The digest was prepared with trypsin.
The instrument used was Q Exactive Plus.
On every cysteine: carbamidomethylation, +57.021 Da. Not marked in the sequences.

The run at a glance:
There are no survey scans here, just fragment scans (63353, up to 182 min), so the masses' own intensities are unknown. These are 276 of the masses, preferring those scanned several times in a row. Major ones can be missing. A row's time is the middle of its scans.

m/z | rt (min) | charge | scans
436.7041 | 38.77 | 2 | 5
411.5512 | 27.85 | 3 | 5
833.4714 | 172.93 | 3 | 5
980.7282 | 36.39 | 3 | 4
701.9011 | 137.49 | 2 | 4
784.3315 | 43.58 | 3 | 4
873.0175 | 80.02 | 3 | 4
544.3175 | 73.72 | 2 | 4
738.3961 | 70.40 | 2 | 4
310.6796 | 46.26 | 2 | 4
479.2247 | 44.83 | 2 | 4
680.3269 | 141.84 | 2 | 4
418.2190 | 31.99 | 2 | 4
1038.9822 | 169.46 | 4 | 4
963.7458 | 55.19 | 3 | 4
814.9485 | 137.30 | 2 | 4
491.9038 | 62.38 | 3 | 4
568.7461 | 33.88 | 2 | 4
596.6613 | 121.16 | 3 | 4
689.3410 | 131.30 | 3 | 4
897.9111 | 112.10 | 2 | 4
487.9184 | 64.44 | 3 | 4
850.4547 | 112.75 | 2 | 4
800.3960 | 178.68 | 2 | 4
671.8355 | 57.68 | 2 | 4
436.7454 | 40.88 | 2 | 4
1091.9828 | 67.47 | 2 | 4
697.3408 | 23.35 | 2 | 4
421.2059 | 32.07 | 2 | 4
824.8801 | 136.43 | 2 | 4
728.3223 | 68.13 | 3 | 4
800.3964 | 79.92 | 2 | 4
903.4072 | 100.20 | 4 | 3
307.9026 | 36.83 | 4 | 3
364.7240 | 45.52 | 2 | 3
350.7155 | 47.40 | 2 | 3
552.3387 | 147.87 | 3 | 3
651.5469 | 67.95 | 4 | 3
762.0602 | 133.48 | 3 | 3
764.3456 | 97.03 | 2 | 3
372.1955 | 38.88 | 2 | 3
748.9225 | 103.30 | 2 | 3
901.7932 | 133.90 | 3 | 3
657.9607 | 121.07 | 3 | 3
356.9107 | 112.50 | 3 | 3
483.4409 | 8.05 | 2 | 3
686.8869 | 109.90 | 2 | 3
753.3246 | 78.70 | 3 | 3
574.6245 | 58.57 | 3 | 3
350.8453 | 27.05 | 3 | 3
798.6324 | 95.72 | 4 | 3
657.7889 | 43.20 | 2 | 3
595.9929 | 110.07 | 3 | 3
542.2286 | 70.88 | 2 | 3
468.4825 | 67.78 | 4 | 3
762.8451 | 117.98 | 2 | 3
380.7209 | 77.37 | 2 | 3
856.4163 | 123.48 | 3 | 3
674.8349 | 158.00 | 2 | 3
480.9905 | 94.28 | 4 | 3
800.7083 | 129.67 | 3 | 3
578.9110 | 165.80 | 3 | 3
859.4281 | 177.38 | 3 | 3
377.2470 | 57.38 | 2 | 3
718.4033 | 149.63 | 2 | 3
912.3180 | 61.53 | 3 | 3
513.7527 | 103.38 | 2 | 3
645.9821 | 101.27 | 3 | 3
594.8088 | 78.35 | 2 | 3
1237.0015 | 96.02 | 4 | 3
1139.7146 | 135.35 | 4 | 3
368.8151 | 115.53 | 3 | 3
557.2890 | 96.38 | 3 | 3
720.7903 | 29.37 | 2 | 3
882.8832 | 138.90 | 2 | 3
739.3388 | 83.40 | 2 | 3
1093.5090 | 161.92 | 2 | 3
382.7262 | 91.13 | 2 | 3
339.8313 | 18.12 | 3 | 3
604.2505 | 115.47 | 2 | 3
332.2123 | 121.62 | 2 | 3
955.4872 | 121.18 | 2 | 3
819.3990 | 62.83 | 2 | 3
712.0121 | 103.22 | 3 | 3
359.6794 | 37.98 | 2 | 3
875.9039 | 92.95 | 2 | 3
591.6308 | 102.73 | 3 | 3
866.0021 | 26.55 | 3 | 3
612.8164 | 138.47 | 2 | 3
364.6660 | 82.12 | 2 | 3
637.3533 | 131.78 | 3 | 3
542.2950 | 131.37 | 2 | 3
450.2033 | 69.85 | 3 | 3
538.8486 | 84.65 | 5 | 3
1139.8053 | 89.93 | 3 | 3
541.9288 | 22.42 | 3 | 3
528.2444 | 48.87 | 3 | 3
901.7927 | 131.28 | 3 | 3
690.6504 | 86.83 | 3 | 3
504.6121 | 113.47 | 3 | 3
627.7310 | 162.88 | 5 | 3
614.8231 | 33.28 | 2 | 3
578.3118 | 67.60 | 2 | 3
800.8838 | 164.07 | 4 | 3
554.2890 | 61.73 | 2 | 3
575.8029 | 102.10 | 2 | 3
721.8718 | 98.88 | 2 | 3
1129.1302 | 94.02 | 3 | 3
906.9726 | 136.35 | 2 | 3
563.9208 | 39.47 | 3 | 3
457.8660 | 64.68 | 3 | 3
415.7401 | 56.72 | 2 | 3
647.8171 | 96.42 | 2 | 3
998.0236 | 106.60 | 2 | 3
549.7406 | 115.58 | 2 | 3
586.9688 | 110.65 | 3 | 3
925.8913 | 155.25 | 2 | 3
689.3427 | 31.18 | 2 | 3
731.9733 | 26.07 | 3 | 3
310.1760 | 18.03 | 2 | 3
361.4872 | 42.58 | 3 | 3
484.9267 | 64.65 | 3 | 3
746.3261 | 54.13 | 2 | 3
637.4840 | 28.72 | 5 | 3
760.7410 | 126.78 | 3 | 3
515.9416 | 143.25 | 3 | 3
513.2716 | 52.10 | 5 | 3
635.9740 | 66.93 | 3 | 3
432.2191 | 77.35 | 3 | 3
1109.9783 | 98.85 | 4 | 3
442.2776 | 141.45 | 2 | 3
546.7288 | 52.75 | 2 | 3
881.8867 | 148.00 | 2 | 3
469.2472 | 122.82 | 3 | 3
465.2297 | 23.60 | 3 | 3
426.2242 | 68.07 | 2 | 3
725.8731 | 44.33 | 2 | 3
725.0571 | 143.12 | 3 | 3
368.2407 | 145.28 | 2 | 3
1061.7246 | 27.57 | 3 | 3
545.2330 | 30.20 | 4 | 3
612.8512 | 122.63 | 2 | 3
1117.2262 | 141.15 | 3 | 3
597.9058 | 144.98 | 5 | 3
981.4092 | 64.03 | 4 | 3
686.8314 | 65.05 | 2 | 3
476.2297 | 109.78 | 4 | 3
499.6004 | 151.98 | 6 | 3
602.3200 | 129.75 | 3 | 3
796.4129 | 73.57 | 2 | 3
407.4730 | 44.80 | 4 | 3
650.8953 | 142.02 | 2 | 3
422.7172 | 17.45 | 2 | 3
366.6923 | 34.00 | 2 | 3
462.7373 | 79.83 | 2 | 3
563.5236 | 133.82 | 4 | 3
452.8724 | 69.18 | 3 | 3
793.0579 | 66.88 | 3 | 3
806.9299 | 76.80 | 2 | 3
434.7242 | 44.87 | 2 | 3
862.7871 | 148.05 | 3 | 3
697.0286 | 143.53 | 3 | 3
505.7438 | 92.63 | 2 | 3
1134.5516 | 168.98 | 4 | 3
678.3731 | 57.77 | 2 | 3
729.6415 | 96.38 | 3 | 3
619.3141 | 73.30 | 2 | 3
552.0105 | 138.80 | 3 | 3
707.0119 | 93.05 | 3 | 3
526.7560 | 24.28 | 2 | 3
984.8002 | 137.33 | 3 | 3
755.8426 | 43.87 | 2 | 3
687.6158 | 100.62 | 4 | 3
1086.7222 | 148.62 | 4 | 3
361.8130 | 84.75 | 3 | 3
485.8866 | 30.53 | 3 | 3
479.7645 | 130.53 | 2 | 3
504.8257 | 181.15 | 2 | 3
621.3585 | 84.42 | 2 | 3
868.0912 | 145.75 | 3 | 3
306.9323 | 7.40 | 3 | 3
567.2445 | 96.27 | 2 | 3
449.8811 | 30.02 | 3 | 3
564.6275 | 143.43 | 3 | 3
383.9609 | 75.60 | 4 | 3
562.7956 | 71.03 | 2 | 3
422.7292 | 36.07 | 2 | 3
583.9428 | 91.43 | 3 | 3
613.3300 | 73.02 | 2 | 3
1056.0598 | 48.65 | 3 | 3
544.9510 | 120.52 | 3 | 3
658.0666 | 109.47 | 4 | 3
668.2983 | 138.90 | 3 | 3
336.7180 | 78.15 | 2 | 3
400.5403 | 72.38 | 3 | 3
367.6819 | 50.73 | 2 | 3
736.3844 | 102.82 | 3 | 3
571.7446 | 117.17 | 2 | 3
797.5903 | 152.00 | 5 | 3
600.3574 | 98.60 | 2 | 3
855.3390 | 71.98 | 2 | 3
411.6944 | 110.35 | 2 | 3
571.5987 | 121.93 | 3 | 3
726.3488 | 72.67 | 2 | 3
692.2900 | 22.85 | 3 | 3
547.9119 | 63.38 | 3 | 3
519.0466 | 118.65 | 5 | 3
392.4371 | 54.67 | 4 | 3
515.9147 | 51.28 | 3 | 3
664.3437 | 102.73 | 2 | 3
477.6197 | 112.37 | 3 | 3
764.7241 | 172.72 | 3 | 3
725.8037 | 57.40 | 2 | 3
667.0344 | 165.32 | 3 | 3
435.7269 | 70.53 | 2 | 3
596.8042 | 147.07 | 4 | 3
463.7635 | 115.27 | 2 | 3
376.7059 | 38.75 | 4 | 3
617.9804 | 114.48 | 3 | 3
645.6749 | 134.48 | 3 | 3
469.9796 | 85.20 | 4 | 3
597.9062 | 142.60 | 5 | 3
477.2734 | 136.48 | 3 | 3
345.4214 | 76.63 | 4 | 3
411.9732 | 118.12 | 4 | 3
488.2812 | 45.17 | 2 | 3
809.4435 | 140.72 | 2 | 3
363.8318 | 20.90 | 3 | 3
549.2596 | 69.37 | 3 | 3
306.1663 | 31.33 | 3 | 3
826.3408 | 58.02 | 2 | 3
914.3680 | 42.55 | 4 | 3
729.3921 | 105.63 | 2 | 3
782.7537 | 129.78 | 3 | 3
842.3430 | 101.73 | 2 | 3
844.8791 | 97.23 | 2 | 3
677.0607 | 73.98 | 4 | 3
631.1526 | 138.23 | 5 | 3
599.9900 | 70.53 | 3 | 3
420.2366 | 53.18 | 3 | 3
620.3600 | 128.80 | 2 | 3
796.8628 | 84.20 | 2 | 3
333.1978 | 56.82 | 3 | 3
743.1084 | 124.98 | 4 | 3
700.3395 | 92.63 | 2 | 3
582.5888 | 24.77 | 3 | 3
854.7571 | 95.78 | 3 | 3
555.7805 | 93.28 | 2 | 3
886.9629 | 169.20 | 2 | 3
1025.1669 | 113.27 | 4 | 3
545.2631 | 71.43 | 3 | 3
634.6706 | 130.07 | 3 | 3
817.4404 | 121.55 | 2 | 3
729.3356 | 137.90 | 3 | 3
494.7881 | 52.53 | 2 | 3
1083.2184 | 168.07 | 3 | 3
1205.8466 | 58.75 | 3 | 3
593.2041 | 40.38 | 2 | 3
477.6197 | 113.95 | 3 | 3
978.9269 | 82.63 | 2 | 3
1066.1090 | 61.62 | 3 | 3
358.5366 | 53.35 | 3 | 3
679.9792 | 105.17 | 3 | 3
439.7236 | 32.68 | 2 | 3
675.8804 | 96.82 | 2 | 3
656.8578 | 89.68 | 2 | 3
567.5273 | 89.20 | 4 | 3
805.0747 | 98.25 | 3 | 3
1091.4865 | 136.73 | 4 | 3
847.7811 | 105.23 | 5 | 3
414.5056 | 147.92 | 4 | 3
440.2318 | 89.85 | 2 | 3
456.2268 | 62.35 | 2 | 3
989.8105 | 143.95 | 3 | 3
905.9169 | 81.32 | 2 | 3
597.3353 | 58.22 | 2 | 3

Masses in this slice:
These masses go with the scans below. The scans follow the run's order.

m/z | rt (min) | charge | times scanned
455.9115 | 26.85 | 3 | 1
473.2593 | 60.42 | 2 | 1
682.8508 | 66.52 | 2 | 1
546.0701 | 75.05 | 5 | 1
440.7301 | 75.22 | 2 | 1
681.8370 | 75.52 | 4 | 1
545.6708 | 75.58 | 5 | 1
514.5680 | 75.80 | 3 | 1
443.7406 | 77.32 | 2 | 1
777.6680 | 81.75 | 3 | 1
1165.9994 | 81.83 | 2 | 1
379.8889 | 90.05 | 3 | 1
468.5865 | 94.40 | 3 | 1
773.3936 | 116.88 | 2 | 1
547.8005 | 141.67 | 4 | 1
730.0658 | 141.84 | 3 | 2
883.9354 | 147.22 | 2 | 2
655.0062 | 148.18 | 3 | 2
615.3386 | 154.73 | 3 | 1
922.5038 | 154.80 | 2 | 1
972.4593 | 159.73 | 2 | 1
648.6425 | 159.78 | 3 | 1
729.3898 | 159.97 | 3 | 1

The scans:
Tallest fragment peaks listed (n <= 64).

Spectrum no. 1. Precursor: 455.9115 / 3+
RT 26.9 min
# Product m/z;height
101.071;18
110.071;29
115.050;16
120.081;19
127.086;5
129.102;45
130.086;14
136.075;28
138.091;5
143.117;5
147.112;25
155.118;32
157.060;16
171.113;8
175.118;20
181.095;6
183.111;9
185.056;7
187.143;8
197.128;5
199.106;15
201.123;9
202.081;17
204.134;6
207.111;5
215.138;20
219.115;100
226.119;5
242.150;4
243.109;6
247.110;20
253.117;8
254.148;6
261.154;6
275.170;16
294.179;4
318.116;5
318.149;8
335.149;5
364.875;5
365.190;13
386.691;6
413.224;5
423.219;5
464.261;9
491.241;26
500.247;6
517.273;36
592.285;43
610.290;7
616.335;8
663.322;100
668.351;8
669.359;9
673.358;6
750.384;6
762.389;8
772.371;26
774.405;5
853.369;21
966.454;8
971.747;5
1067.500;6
Proposed peptides:
* VAHGVQTGVNQAGK (almost certain, 99%)
Matched peaks:
y1+: 147.112
y2+: 204.134
y3+: 275.170
y3++: 138.091
y5+: 517.273
y6+: 616.335
y7+: 673.358
y8+: 774.405
b2+: 171.113
b4+: 365.190
b5+: 464.261
b8+: 750.384
y1-H2O+: 129.102
y1-NH3+: 130.086
y5-NH3+: 500.247
a2+: 143.117
immonium Q: 101.071
immonium H: 110.071

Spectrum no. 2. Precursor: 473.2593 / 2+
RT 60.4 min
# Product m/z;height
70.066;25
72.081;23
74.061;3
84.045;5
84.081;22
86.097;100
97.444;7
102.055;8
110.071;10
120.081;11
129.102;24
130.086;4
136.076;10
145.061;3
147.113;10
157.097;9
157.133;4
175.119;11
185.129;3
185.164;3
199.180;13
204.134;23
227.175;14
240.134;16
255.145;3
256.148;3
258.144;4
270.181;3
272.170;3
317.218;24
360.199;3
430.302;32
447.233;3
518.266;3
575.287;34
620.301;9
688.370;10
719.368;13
Proposed peptides:
* KELQSQGR (highly likely, 95%)
Matched peaks:
y1+: 175.119
y3+: 360.199
y4+: 447.233
y5+: 575.287
y6+: 688.370
b2+: 258.144
b2-H2O+: 240.134
immonium E-H2O: 84.045
immonium K-NH3: 84.081
immonium L/I: 86.097
immonium E: 102.055

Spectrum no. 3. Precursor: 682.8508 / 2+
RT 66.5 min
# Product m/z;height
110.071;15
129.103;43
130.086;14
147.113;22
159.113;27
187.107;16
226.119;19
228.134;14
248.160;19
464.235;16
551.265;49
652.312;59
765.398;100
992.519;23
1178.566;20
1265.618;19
Proposed peptides:
* VSGENLLTSTDTK (almost certain, 99%)
Matched peaks:
y1+: 147.113
y2+: 248.160
y4+: 464.235
y5+: 551.265
y6+: 652.312
y7+: 765.398
y9+: 992.519
y12+: 1265.618
b2+: 187.107
y1-H2O+: 129.103
y1-NH3+: 130.086
b3-H2O+: 226.119
a2+: 159.113
int NL: 228.134

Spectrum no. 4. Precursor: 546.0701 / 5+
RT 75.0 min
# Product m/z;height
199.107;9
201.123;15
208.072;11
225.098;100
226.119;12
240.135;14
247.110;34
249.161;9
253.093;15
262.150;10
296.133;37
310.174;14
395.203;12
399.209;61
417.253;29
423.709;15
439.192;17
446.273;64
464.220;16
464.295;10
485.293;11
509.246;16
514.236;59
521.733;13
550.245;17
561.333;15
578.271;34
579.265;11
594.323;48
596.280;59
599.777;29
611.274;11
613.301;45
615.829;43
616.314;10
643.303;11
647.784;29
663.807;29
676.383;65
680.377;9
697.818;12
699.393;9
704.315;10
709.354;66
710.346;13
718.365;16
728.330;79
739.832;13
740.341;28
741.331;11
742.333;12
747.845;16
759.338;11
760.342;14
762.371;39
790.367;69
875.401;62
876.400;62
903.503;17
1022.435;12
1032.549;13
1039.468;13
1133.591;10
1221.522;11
Proposed peptides:
* HDSVHGKFPCEVTPTEGGIMVGNKK selected as M+2 (highly likely, 90%)
Matched peaks:
y4+: 446.273
y6+: 676.383
y9+: 903.503
y10+: 1032.549
y11+: 1133.591
y12++: 615.829
b2+: 253.093
b4+: 439.192
b11++: 647.784
b13++: 747.845
a2+: 225.098

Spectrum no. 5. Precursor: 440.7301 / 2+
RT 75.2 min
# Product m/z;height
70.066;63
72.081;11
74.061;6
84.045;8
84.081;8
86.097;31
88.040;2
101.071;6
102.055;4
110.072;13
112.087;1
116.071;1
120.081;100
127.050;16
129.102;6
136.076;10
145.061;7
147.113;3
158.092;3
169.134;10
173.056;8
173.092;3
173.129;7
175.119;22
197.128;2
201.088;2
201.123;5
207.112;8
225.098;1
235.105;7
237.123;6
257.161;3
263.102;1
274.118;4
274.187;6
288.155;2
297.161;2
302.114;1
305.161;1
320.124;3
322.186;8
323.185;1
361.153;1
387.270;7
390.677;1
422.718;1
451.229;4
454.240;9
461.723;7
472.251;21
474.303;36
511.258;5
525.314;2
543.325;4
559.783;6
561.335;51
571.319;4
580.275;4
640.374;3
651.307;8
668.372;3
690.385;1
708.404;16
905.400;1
Proposed peptides:
* GDFSSLVR (almost certain, 99%)
Matched peaks:
y1+: 175.119
y2+: 274.187
y3+: 387.270
y4+: 474.303
y5+: 561.335
y6+: 708.404
b2+: 173.056
b3+: 320.124
y1-NH3+: 158.092
y2-NH3+: 257.161
y5-H2O+: 543.325
b3-H2O+: 302.114
a2+: 145.061
int SL-CO: 173.129
int SL: 201.123
int DF: 263.102
int SSL: 288.155
immonium V: 72.081
immonium L/I: 86.097
immonium D: 88.040
immonium R-NH3: 112.087
immonium F: 120.081

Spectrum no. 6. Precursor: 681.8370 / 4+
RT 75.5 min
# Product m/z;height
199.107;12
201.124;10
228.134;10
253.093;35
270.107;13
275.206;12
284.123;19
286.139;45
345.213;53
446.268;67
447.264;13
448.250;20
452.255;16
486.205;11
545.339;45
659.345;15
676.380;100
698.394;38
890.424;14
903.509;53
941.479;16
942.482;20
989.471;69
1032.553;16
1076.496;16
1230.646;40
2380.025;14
Proposed peptides:
* HDSVHGKFPCEVTPTEGGIMVGNKK (highly likely, 90%)
Matched peaks:
y2+: 275.206
y4+: 446.268
y5+: 545.339
y6+: 676.380
y9+: 903.509
y9++: 452.255
y10+: 1032.553
y12+: 1230.646
b2+: 253.093
y6-NH3+: 659.345
b8-H2O+: 890.424
int TP: 199.107
int VT: 201.124
int GGI: 228.134

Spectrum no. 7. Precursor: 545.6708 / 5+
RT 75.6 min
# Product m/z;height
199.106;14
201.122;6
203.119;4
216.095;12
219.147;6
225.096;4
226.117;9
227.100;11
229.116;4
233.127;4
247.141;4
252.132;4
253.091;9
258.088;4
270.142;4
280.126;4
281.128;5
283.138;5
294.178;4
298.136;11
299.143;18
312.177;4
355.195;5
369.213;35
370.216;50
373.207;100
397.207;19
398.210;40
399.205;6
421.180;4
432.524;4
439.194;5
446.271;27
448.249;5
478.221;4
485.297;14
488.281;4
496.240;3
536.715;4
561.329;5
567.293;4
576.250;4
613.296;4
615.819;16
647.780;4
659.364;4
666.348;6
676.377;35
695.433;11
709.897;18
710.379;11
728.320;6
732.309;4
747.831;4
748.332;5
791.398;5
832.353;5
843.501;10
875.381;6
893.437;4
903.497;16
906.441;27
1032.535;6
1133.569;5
Same neutral mass as scan 6, in a different charge state and at about the same time. Recurring here: that scan's b2+, y4+, y6+, y9+ and y10+.
Proposed peptides:
* HDSVHGKFPCEVTPTEGGIMVGNKK (highly likely, 90%)
Matched peaks:
y4+: 446.271
y6+: 676.377
y9+: 903.497
y10+: 1032.535
y11+: 1133.569
y11++: 567.293
y12++: 615.819
y13++: 666.348
b2+: 253.091
b4+: 439.194
b5+: 576.250
b11++: 647.780
b13++: 747.831
y6-NH3+: 659.364
b4-H2O+: 421.180
a2+: 225.096
b13++ M+1: 748.332

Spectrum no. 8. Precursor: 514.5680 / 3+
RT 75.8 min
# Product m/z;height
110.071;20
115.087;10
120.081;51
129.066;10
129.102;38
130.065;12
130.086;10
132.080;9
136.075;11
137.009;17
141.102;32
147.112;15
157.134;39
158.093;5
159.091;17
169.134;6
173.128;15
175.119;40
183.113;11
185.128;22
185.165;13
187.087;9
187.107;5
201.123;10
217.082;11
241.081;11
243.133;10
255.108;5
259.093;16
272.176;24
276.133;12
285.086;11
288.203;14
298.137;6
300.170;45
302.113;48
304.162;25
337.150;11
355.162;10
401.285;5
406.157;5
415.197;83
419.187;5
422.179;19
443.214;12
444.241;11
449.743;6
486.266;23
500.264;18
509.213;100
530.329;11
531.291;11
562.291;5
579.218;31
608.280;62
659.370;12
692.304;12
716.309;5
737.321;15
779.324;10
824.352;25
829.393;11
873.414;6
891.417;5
Proposed peptides:
* ALEEFQSEVSSCR (almost certain, 99%)
Matched peaks:
y1+: 175.119
y3+: 422.179
y4+: 509.213
y4++: 255.108
y5+: 608.280
y6+: 737.321
y7+: 824.352
b2+: 185.128
b4+: 443.214
y1-NH3+: 158.093
a2+: 157.134
int EEF: 406.157
immonium F: 120.081

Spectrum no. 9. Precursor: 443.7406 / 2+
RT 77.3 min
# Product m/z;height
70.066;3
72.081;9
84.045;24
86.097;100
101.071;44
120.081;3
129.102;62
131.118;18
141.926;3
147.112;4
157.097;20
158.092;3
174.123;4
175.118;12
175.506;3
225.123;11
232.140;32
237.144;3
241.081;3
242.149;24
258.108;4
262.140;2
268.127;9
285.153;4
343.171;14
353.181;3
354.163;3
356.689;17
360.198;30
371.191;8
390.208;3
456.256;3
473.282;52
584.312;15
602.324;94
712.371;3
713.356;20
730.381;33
Proposed peptides:
* (carb)-LQELQGR (highly likely, 90%)
Matched peaks:
y1+: 175.118
y2+: 232.140
y3+: 360.198
y4+: 473.282
y4++: 237.144
y5+: 602.324
y6+: 730.381
b1+: 157.097
b2+: 285.153
y1-NH3+: 158.092
y3-NH3+: 343.171
y4-NH3+: 456.256
y5-H2O+: 584.312
y6-NH3+: 713.356
y6-H2O++: 356.689
b2-NH3+: 268.127
a1+: 129.102
int LQ: 242.149
int QE: 258.108
int QEL-H2O: 353.181
int QEL: 371.191
immonium E-H2O: 84.045
immonium L/I: 86.097
immonium Q: 101.071

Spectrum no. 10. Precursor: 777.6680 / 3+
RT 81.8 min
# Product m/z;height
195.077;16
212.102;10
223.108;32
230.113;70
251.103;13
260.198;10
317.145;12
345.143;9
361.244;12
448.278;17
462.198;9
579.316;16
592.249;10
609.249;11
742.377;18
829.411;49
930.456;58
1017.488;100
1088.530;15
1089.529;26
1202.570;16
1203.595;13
Proposed peptides:
* TQSYEDSSTENASTSYMSTLK selected as M+1 (highly likely, 90%)
* TQSYEDSSTEN(deam)ASTSYMSTLK (less likely, 10%)
The extra dalton could be deamidation or an isotope peak.
Matched peaks under the best match:
y2+: 260.198
y3+: 361.244
y4+: 448.278
y5+: 579.316
y6+: 742.377
y7+: 829.411
y8+: 930.456
y9+: 1017.488
y10+: 1088.530
y11+: 1202.570
b2+: 230.113
b3+: 317.145
b5+: 609.249
b2-H2O+: 212.102
b4-H2O+: 462.198
int SY-CO: 223.108
int SY: 251.103
int TEN: 345.143
y10+ M+1: 1089.529

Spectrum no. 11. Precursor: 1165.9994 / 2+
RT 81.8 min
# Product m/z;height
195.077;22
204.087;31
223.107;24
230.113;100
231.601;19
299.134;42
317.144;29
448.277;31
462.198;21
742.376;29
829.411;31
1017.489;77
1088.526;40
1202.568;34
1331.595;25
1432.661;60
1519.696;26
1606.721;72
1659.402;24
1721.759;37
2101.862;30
Proposed peptides:
* TQSYEDSSTENASTSYMSTLK selected as M+1 (almost certain, 99%)
Matched peaks:
y4+: 448.277
y6+: 742.376
y7+: 829.411
y9+: 1017.489
y10+: 1088.526
y11+: 1202.568
y13+: 1432.661
y14+: 1519.696
y15+: 1606.721
y16+: 1721.759
b2+: 230.113
b3+: 317.144
b3-H2O+: 299.134
b4-H2O+: 462.198

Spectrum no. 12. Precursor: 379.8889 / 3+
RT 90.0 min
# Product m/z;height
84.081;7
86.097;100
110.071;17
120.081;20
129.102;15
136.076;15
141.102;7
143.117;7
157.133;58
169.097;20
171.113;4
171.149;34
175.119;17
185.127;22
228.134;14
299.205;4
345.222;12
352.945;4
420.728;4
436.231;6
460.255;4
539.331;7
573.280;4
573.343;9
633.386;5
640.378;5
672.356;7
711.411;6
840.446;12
Proposed peptides:
* AILPAVHFNR (almost certain, 99%)
Matched peaks:
y1+: 175.119
y3+: 436.231
y4+: 573.280
y5+: 672.356
y7+: 840.446
y7++: 420.728
b2+: 185.127
a2+: 157.133
int PA-CO: 141.102
int AV-CO: 143.117
int PA: 169.097
int AV: 171.113
immonium L/I: 86.097
immonium H: 110.071
immonium F: 120.081

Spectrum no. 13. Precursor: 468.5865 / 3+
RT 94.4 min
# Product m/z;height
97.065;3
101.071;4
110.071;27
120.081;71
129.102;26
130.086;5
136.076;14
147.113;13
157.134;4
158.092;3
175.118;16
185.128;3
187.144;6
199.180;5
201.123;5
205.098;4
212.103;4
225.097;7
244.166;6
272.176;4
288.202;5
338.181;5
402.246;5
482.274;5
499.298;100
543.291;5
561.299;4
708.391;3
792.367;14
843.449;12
Proposed peptides:
* FGDKLCAIPNLR (almost certain, 99%)
Matched peaks:
y1+: 175.118
y2+: 288.202
y3+: 402.246
y4+: 499.298
y7+: 843.449
b2+: 205.098
b5+: 561.299
b7+: 792.367
y1-NH3+: 158.092
y4-NH3+: 482.274
b5-H2O+: 543.291
int AI-CO: 157.134
int AI: 185.128
int PN: 212.103
immonium F: 120.081

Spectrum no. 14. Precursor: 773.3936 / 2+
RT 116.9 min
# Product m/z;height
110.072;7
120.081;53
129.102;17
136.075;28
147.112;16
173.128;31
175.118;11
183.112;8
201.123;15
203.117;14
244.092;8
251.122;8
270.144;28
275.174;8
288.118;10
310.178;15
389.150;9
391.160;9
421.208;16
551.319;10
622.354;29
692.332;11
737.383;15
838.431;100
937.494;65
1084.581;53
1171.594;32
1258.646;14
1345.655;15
Proposed peptides:
* LSSSSFVTDALQYK (almost certain, 99%)
Matched peaks:
y1+: 147.112
y2+: 310.178
y4+: 551.319
y5+: 622.354
y6+: 737.383
y7+: 838.431
y8+: 937.494
y9+: 1084.581
y10+: 1171.594
y11+: 1258.646
y12+: 1345.655
b2+: 201.123
y1-H2O+: 129.102
y3-NH3+: 421.208
b2-H2O+: 183.112
b3-H2O+: 270.144
a2+: 173.128
int TDA: 288.118
immonium F: 120.081
immonium Y: 136.075

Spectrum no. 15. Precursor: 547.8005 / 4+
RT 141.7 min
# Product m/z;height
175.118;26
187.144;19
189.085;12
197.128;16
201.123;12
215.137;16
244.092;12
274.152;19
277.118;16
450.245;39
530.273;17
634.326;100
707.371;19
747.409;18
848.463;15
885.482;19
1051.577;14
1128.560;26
Proposed peptides:
* TSCLKPVVQDVLTISPFQR (almost certain, 99%)
Matched peaks:
y1+: 175.118
y3+: 450.245
y4++: 274.152
y5+: 634.326
y6+: 747.409
y7+: 848.463
b2+: 189.085
b8+: 885.482
b10+: 1128.560
y4-NH3+: 530.273
int LT-CO: 187.144
int PV: 197.128
int IS: 201.123
int LT: 215.137
int QD: 244.092

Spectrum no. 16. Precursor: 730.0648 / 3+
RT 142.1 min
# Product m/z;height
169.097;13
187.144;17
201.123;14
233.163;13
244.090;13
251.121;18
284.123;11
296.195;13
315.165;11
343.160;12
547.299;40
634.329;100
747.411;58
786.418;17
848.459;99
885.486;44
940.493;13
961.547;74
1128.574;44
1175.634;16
The same neutral mass as scan 15, at another charge and at about the same time. The peaks in common include scan 15's b8+, b10+, y5+, y6+ and y7+.
Proposed peptides:
* TSCLKPVVQDVLTISPFQR (almost certain, 99%)
Matched peaks:
y4+: 547.299
y5+: 634.329
y6+: 747.411
y7+: 848.459
y8+: 961.547
y10+: 1175.634
b7+: 786.418
b8+: 885.486
b10+: 1128.574
int IS: 201.123
int PVV: 296.195
int VQD: 343.160

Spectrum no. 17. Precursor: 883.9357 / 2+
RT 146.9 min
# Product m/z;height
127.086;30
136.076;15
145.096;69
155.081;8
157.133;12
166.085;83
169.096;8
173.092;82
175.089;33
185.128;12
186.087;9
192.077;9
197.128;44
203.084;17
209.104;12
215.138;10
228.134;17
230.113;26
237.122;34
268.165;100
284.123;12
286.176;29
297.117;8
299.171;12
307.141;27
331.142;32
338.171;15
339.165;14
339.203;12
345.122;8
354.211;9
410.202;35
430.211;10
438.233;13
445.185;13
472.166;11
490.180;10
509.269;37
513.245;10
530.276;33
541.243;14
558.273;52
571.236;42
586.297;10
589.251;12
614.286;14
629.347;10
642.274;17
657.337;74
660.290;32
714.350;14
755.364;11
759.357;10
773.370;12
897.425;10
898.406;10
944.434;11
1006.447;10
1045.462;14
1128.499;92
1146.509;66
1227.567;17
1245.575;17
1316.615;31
Proposed peptides:
* AMQGGLVGSDETVALTAF (almost certain, 99%)
Matched peaks:
y1+: 166.085
y2+: 237.122
y3+: 338.171
b2+: 203.084
b3+: 331.142
b5+: 445.185
b6+: 558.273
b7+: 657.337
b8+: 714.350
b11+: 1045.462
b12+: 1146.509
b13+: 1245.575
b14+: 1316.615
b6-NH3+: 541.243
b10-H2O+: 898.406
b12-H2O+: 1128.499
b13-H2O+: 1227.567
a2+: 175.089
a6+: 530.276
a7+: 629.347
int GGL: 228.134
int ALT-H2O: 268.165
int ALT: 286.176

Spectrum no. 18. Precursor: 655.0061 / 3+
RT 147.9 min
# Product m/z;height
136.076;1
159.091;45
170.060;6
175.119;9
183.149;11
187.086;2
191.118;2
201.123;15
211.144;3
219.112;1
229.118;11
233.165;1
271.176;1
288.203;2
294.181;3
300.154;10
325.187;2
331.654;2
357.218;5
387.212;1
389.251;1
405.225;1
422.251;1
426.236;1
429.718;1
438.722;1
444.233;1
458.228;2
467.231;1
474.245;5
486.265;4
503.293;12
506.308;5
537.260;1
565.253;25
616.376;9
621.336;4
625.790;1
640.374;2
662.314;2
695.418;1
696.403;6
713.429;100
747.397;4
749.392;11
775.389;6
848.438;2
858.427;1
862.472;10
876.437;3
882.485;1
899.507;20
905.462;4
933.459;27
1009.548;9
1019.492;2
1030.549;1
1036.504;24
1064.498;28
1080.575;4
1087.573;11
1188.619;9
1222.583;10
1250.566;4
Proposed peptides:
* RFTCPLTGMWPINTLR (almost certain, 99%)
Matched peaks:
y1+: 175.119
y2+: 288.203
y3+: 389.251
y4+: 503.293
y5+: 616.376
y6+: 713.429
y6++: 357.218
y7+: 899.507
y8+: 1030.549
y9+: 1087.573
y10+: 1188.619
b3+: 405.225
b4+: 565.253
b5++: 331.654
b6+: 775.389
b7+: 876.437
b7++: 438.722
b8+: 933.459
b8++: 467.231
b9+: 1064.498
b10+: 1250.566
b10++: 625.790
y2-NH3+: 271.176
y4-NH3+: 486.265
y6-H2O+: 695.418
y6-NH3+: 696.403
y7-NH3+: 882.485
b3-H2O+: 387.212
b7-H2O+: 858.427
b7-H2O++: 429.718
b8-H2O++: 458.228
a4+: 537.260
a6+: 747.397
a7+: 848.438
a8+: 905.462
a9+: 1036.504
a10+: 1222.583
int PL-CO: 183.149
int PL: 211.144
int PIN: 325.187
int PINT: 426.236
immonium W: 159.091

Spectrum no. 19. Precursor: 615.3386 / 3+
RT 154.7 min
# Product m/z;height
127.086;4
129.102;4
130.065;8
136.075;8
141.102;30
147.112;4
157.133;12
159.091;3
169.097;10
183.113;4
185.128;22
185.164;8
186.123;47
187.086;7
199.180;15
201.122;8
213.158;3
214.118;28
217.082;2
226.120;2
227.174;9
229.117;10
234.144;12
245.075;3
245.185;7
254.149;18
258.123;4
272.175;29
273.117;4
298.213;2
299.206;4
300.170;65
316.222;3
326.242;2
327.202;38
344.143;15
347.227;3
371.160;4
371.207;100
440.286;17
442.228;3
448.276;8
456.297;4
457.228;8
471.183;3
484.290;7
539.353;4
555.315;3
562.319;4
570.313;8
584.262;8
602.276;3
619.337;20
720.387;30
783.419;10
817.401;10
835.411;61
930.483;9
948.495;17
Proposed peptides:
* NVLIVEDIIDTGNTLSK (almost certain, 99%)
Matched peaks:
y1+: 147.112
y2+: 234.144
y3+: 347.227
y4+: 448.276
y5+: 562.319
y6+: 619.337
y7+: 720.387
y8+: 835.411
y9+: 948.495
b2+: 214.118
b3+: 327.202
b4+: 440.286
b5+: 539.353
b7+: 783.419
y1-H2O+: 129.102
y8-H2O+: 817.401
y9-H2O+: 930.483
a2+: 186.123
a3+: 299.206
int LS-H2O: 183.113
int VL-CO: 185.164
int LI-CO: 199.180
int LS: 201.122
int VL: 213.158
int DT: 217.082
int LI: 227.174
int VE: 229.117
int ED: 245.075
int TGN: 273.117
int VLI: 326.242
int VED: 344.143
int IVED: 457.228

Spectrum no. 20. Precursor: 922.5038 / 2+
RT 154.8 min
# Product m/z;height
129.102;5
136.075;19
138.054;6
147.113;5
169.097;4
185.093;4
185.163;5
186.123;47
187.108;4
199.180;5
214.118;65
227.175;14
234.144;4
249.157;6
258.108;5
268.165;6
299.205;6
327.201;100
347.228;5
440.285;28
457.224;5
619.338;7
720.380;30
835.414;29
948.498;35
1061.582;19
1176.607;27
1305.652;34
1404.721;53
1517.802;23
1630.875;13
The same neutral mass as scan 19, at another charge and at about the same time. The peaks in common include scan 19's b4+, y1+, y2+, y3+, y6+, y7+, y8+ and y9+.
Proposed peptides:
* NVLIVEDIIDTGNTLSK (almost certain, 99%)
Matched peaks:
y1+: 147.113
y2+: 234.144
y3+: 347.228
y6+: 619.338
y7+: 720.380
y8+: 835.414
y9+: 948.498
y10+: 1061.582
y11+: 1176.607
y12+: 1305.652
y13+: 1404.721
y14+: 1517.802
y15+: 1630.875
b2+: 214.118
b3+: 327.201
b4+: 440.285
y1-H2O+: 129.102
a2+: 186.123
a3+: 299.205
int LI-CO: 199.180
int LI: 227.175

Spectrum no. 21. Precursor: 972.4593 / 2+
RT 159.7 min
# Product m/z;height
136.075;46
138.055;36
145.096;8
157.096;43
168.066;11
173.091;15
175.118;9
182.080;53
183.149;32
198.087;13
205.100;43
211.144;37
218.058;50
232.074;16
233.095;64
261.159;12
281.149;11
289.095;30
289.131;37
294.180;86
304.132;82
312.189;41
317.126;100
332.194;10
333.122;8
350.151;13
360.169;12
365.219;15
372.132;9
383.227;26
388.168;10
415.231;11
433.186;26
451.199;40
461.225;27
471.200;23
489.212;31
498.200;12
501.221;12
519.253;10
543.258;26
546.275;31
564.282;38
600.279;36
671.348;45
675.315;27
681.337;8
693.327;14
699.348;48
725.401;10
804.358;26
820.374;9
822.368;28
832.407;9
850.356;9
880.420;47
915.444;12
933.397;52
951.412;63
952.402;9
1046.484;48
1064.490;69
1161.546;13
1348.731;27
Proposed peptides:
* TMAFLEEELPITACGVY (almost certain, 99%)
Matched peaks:
y1+: 182.080
y2+: 281.149
y4+: 498.200
y8+: 880.420
b2+: 233.095
b3+: 304.132
b4+: 451.199
b5+: 564.282
b6+: 693.327
b7+: 822.368
b8+: 951.412
b9+: 1064.490
b10+: 1161.546
b4-H2O+: 433.186
b5-H2O+: 546.275
b6-H2O+: 675.315
b7-H2O+: 804.358
b8-H2O+: 933.397
b9-H2O+: 1046.484
a2+: 205.100
int TA-CO: 145.096
int GV: 157.096
int TA: 173.091
int LP-CO: 183.149
int LP: 211.144
int CG: 218.058
int AC: 232.074
int FL: 261.159
int ACG: 289.095
int PIT-H2O: 294.180
int PIT: 312.189
int CGV: 317.126
int AFL: 332.194
int TAC: 333.122
int MAF: 350.151
int PITA: 383.227
int LEEE: 501.221
int PITAC: 543.258
int PITACG: 600.279
immonium Y: 136.075

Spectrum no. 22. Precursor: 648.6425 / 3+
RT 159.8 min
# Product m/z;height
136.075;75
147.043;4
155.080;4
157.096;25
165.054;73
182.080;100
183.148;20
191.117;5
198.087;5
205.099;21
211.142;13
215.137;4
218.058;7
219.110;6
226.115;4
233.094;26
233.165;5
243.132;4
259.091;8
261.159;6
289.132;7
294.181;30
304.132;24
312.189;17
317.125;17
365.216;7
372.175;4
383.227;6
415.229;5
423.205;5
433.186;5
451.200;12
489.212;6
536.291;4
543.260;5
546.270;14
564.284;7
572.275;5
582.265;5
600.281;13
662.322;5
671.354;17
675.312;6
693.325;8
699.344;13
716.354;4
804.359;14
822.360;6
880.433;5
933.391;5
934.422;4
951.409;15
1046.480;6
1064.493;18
The same neutral mass as scan 21, at another charge and at about the same time. Shared peaks include scan 21's b3+, b4+, b5+, b6+, b7+, b8+, b9+ and y1+.
Proposed peptides:
* TMAFLEEELPITACGVY (almost certain, 99%)
Matched peaks:
y1+: 182.080
b2+: 233.094
b3+: 304.132
b4+: 451.200
b5+: 564.284
b6+: 693.325
b7+: 822.360
b8+: 951.409
b9+: 1064.493
b4-H2O+: 433.186
b5-H2O+: 546.270
b6-H2O+: 675.312
b7-H2O+: 804.359
b8-H2O+: 933.391
b9-H2O+: 1046.480
a2+: 205.099
a4+: 423.205
a5+: 536.291
int GV: 157.096
int LP-CO: 183.148
int AF-CO: 191.117
int LP: 211.142
int IT: 215.137
int CG: 218.058
int AF: 219.110
int FL-CO: 233.165
int LE: 243.132
int EE: 259.091
int FL: 261.159
int PIT-H2O: 294.181
int PIT: 312.189
int CGV: 317.125
int LEE: 372.175
int PITA: 383.227
int PITAC: 543.260
int PITACG: 600.281
immonium Y: 136.075

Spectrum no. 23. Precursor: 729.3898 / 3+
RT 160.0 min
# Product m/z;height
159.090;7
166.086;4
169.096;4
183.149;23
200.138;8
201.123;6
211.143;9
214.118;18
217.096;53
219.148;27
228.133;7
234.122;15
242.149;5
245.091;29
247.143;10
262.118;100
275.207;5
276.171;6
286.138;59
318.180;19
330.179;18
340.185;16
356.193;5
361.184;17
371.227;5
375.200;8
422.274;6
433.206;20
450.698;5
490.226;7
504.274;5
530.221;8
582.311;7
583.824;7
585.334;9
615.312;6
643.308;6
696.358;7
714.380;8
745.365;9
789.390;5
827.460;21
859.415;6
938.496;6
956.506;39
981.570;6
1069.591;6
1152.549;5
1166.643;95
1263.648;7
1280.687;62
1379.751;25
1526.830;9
Proposed peptides:
* FNLDGIFVNPIELEYFKK (almost certain, 99%)
Matched peaks:
y2+: 275.207
y3+: 422.274
y4+: 585.334
y5+: 714.380
y6+: 827.460
y7+: 956.506
y8+: 1069.591
y9+: 1166.643
y9++: 583.824
y10+: 1280.687
y11+: 1379.751
y12+: 1526.830
b2+: 262.118
b3+: 375.200
b4+: 490.226
y7-H2O+: 938.496
y10-NH3+: 1263.648
b2-NH3+: 245.091
b5-NH3+: 530.221
b6-NH3+: 643.308
b7-H2O+: 789.390
a2+: 234.122
int PI-CO: 183.149
int NL-CO: 200.138
int PI: 211.143
int VN: 214.118
int FV-CO: 219.148
int NL: 228.133
int FV: 247.143
int FK: 276.171
int LDG: 286.138
int GIF: 318.180
int PIE: 340.185
int FVN: 361.184
int DGIF: 433.206
int PIELE: 582.311

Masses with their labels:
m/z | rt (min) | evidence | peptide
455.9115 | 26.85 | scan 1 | VAHGVQTGVNQAGK
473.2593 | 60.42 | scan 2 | KELQSQGR
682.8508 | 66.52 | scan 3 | VSGENLLTSTDTK
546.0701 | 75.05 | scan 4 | HDSVHGKFPCEVTPTEGGIMVGNKK selected as M+2
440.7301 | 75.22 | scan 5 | GDFSSLVR
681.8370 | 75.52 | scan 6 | HDSVHGKFPCEVTPTEGGIMVGNKK
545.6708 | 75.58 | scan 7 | HDSVHGKFPCEVTPTEGGIMVGNKK
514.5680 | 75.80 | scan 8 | ALEEFQSEVSSCR
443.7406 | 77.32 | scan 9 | (carb)-LQELQGR
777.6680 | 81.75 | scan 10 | TQSYEDSSTENASTSYMSTLK selected as M+1
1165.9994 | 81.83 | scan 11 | TQSYEDSSTENASTSYMSTLK selected as M+1
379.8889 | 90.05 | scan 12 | AILPAVHFNR
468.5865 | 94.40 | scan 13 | FGDKLCAIPNLR
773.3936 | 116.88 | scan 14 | LSSSSFVTDALQYK
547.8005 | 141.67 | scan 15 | TSCLKPVVQDVLTISPFQR
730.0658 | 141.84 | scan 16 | TSCLKPVVQDVLTISPFQR
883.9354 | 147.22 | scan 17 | AMQGGLVGSDETVALTAF
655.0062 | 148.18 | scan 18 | RFTCPLTGMWPINTLR
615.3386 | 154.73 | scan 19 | NVLIVEDIIDTGNTLSK
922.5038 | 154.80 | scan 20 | NVLIVEDIIDTGNTLSK
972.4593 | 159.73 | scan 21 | TMAFLEEELPITACGVY
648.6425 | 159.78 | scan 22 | TMAFLEEELPITACGVY
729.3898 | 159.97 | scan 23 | FNLDGIFVNPIELEYFKK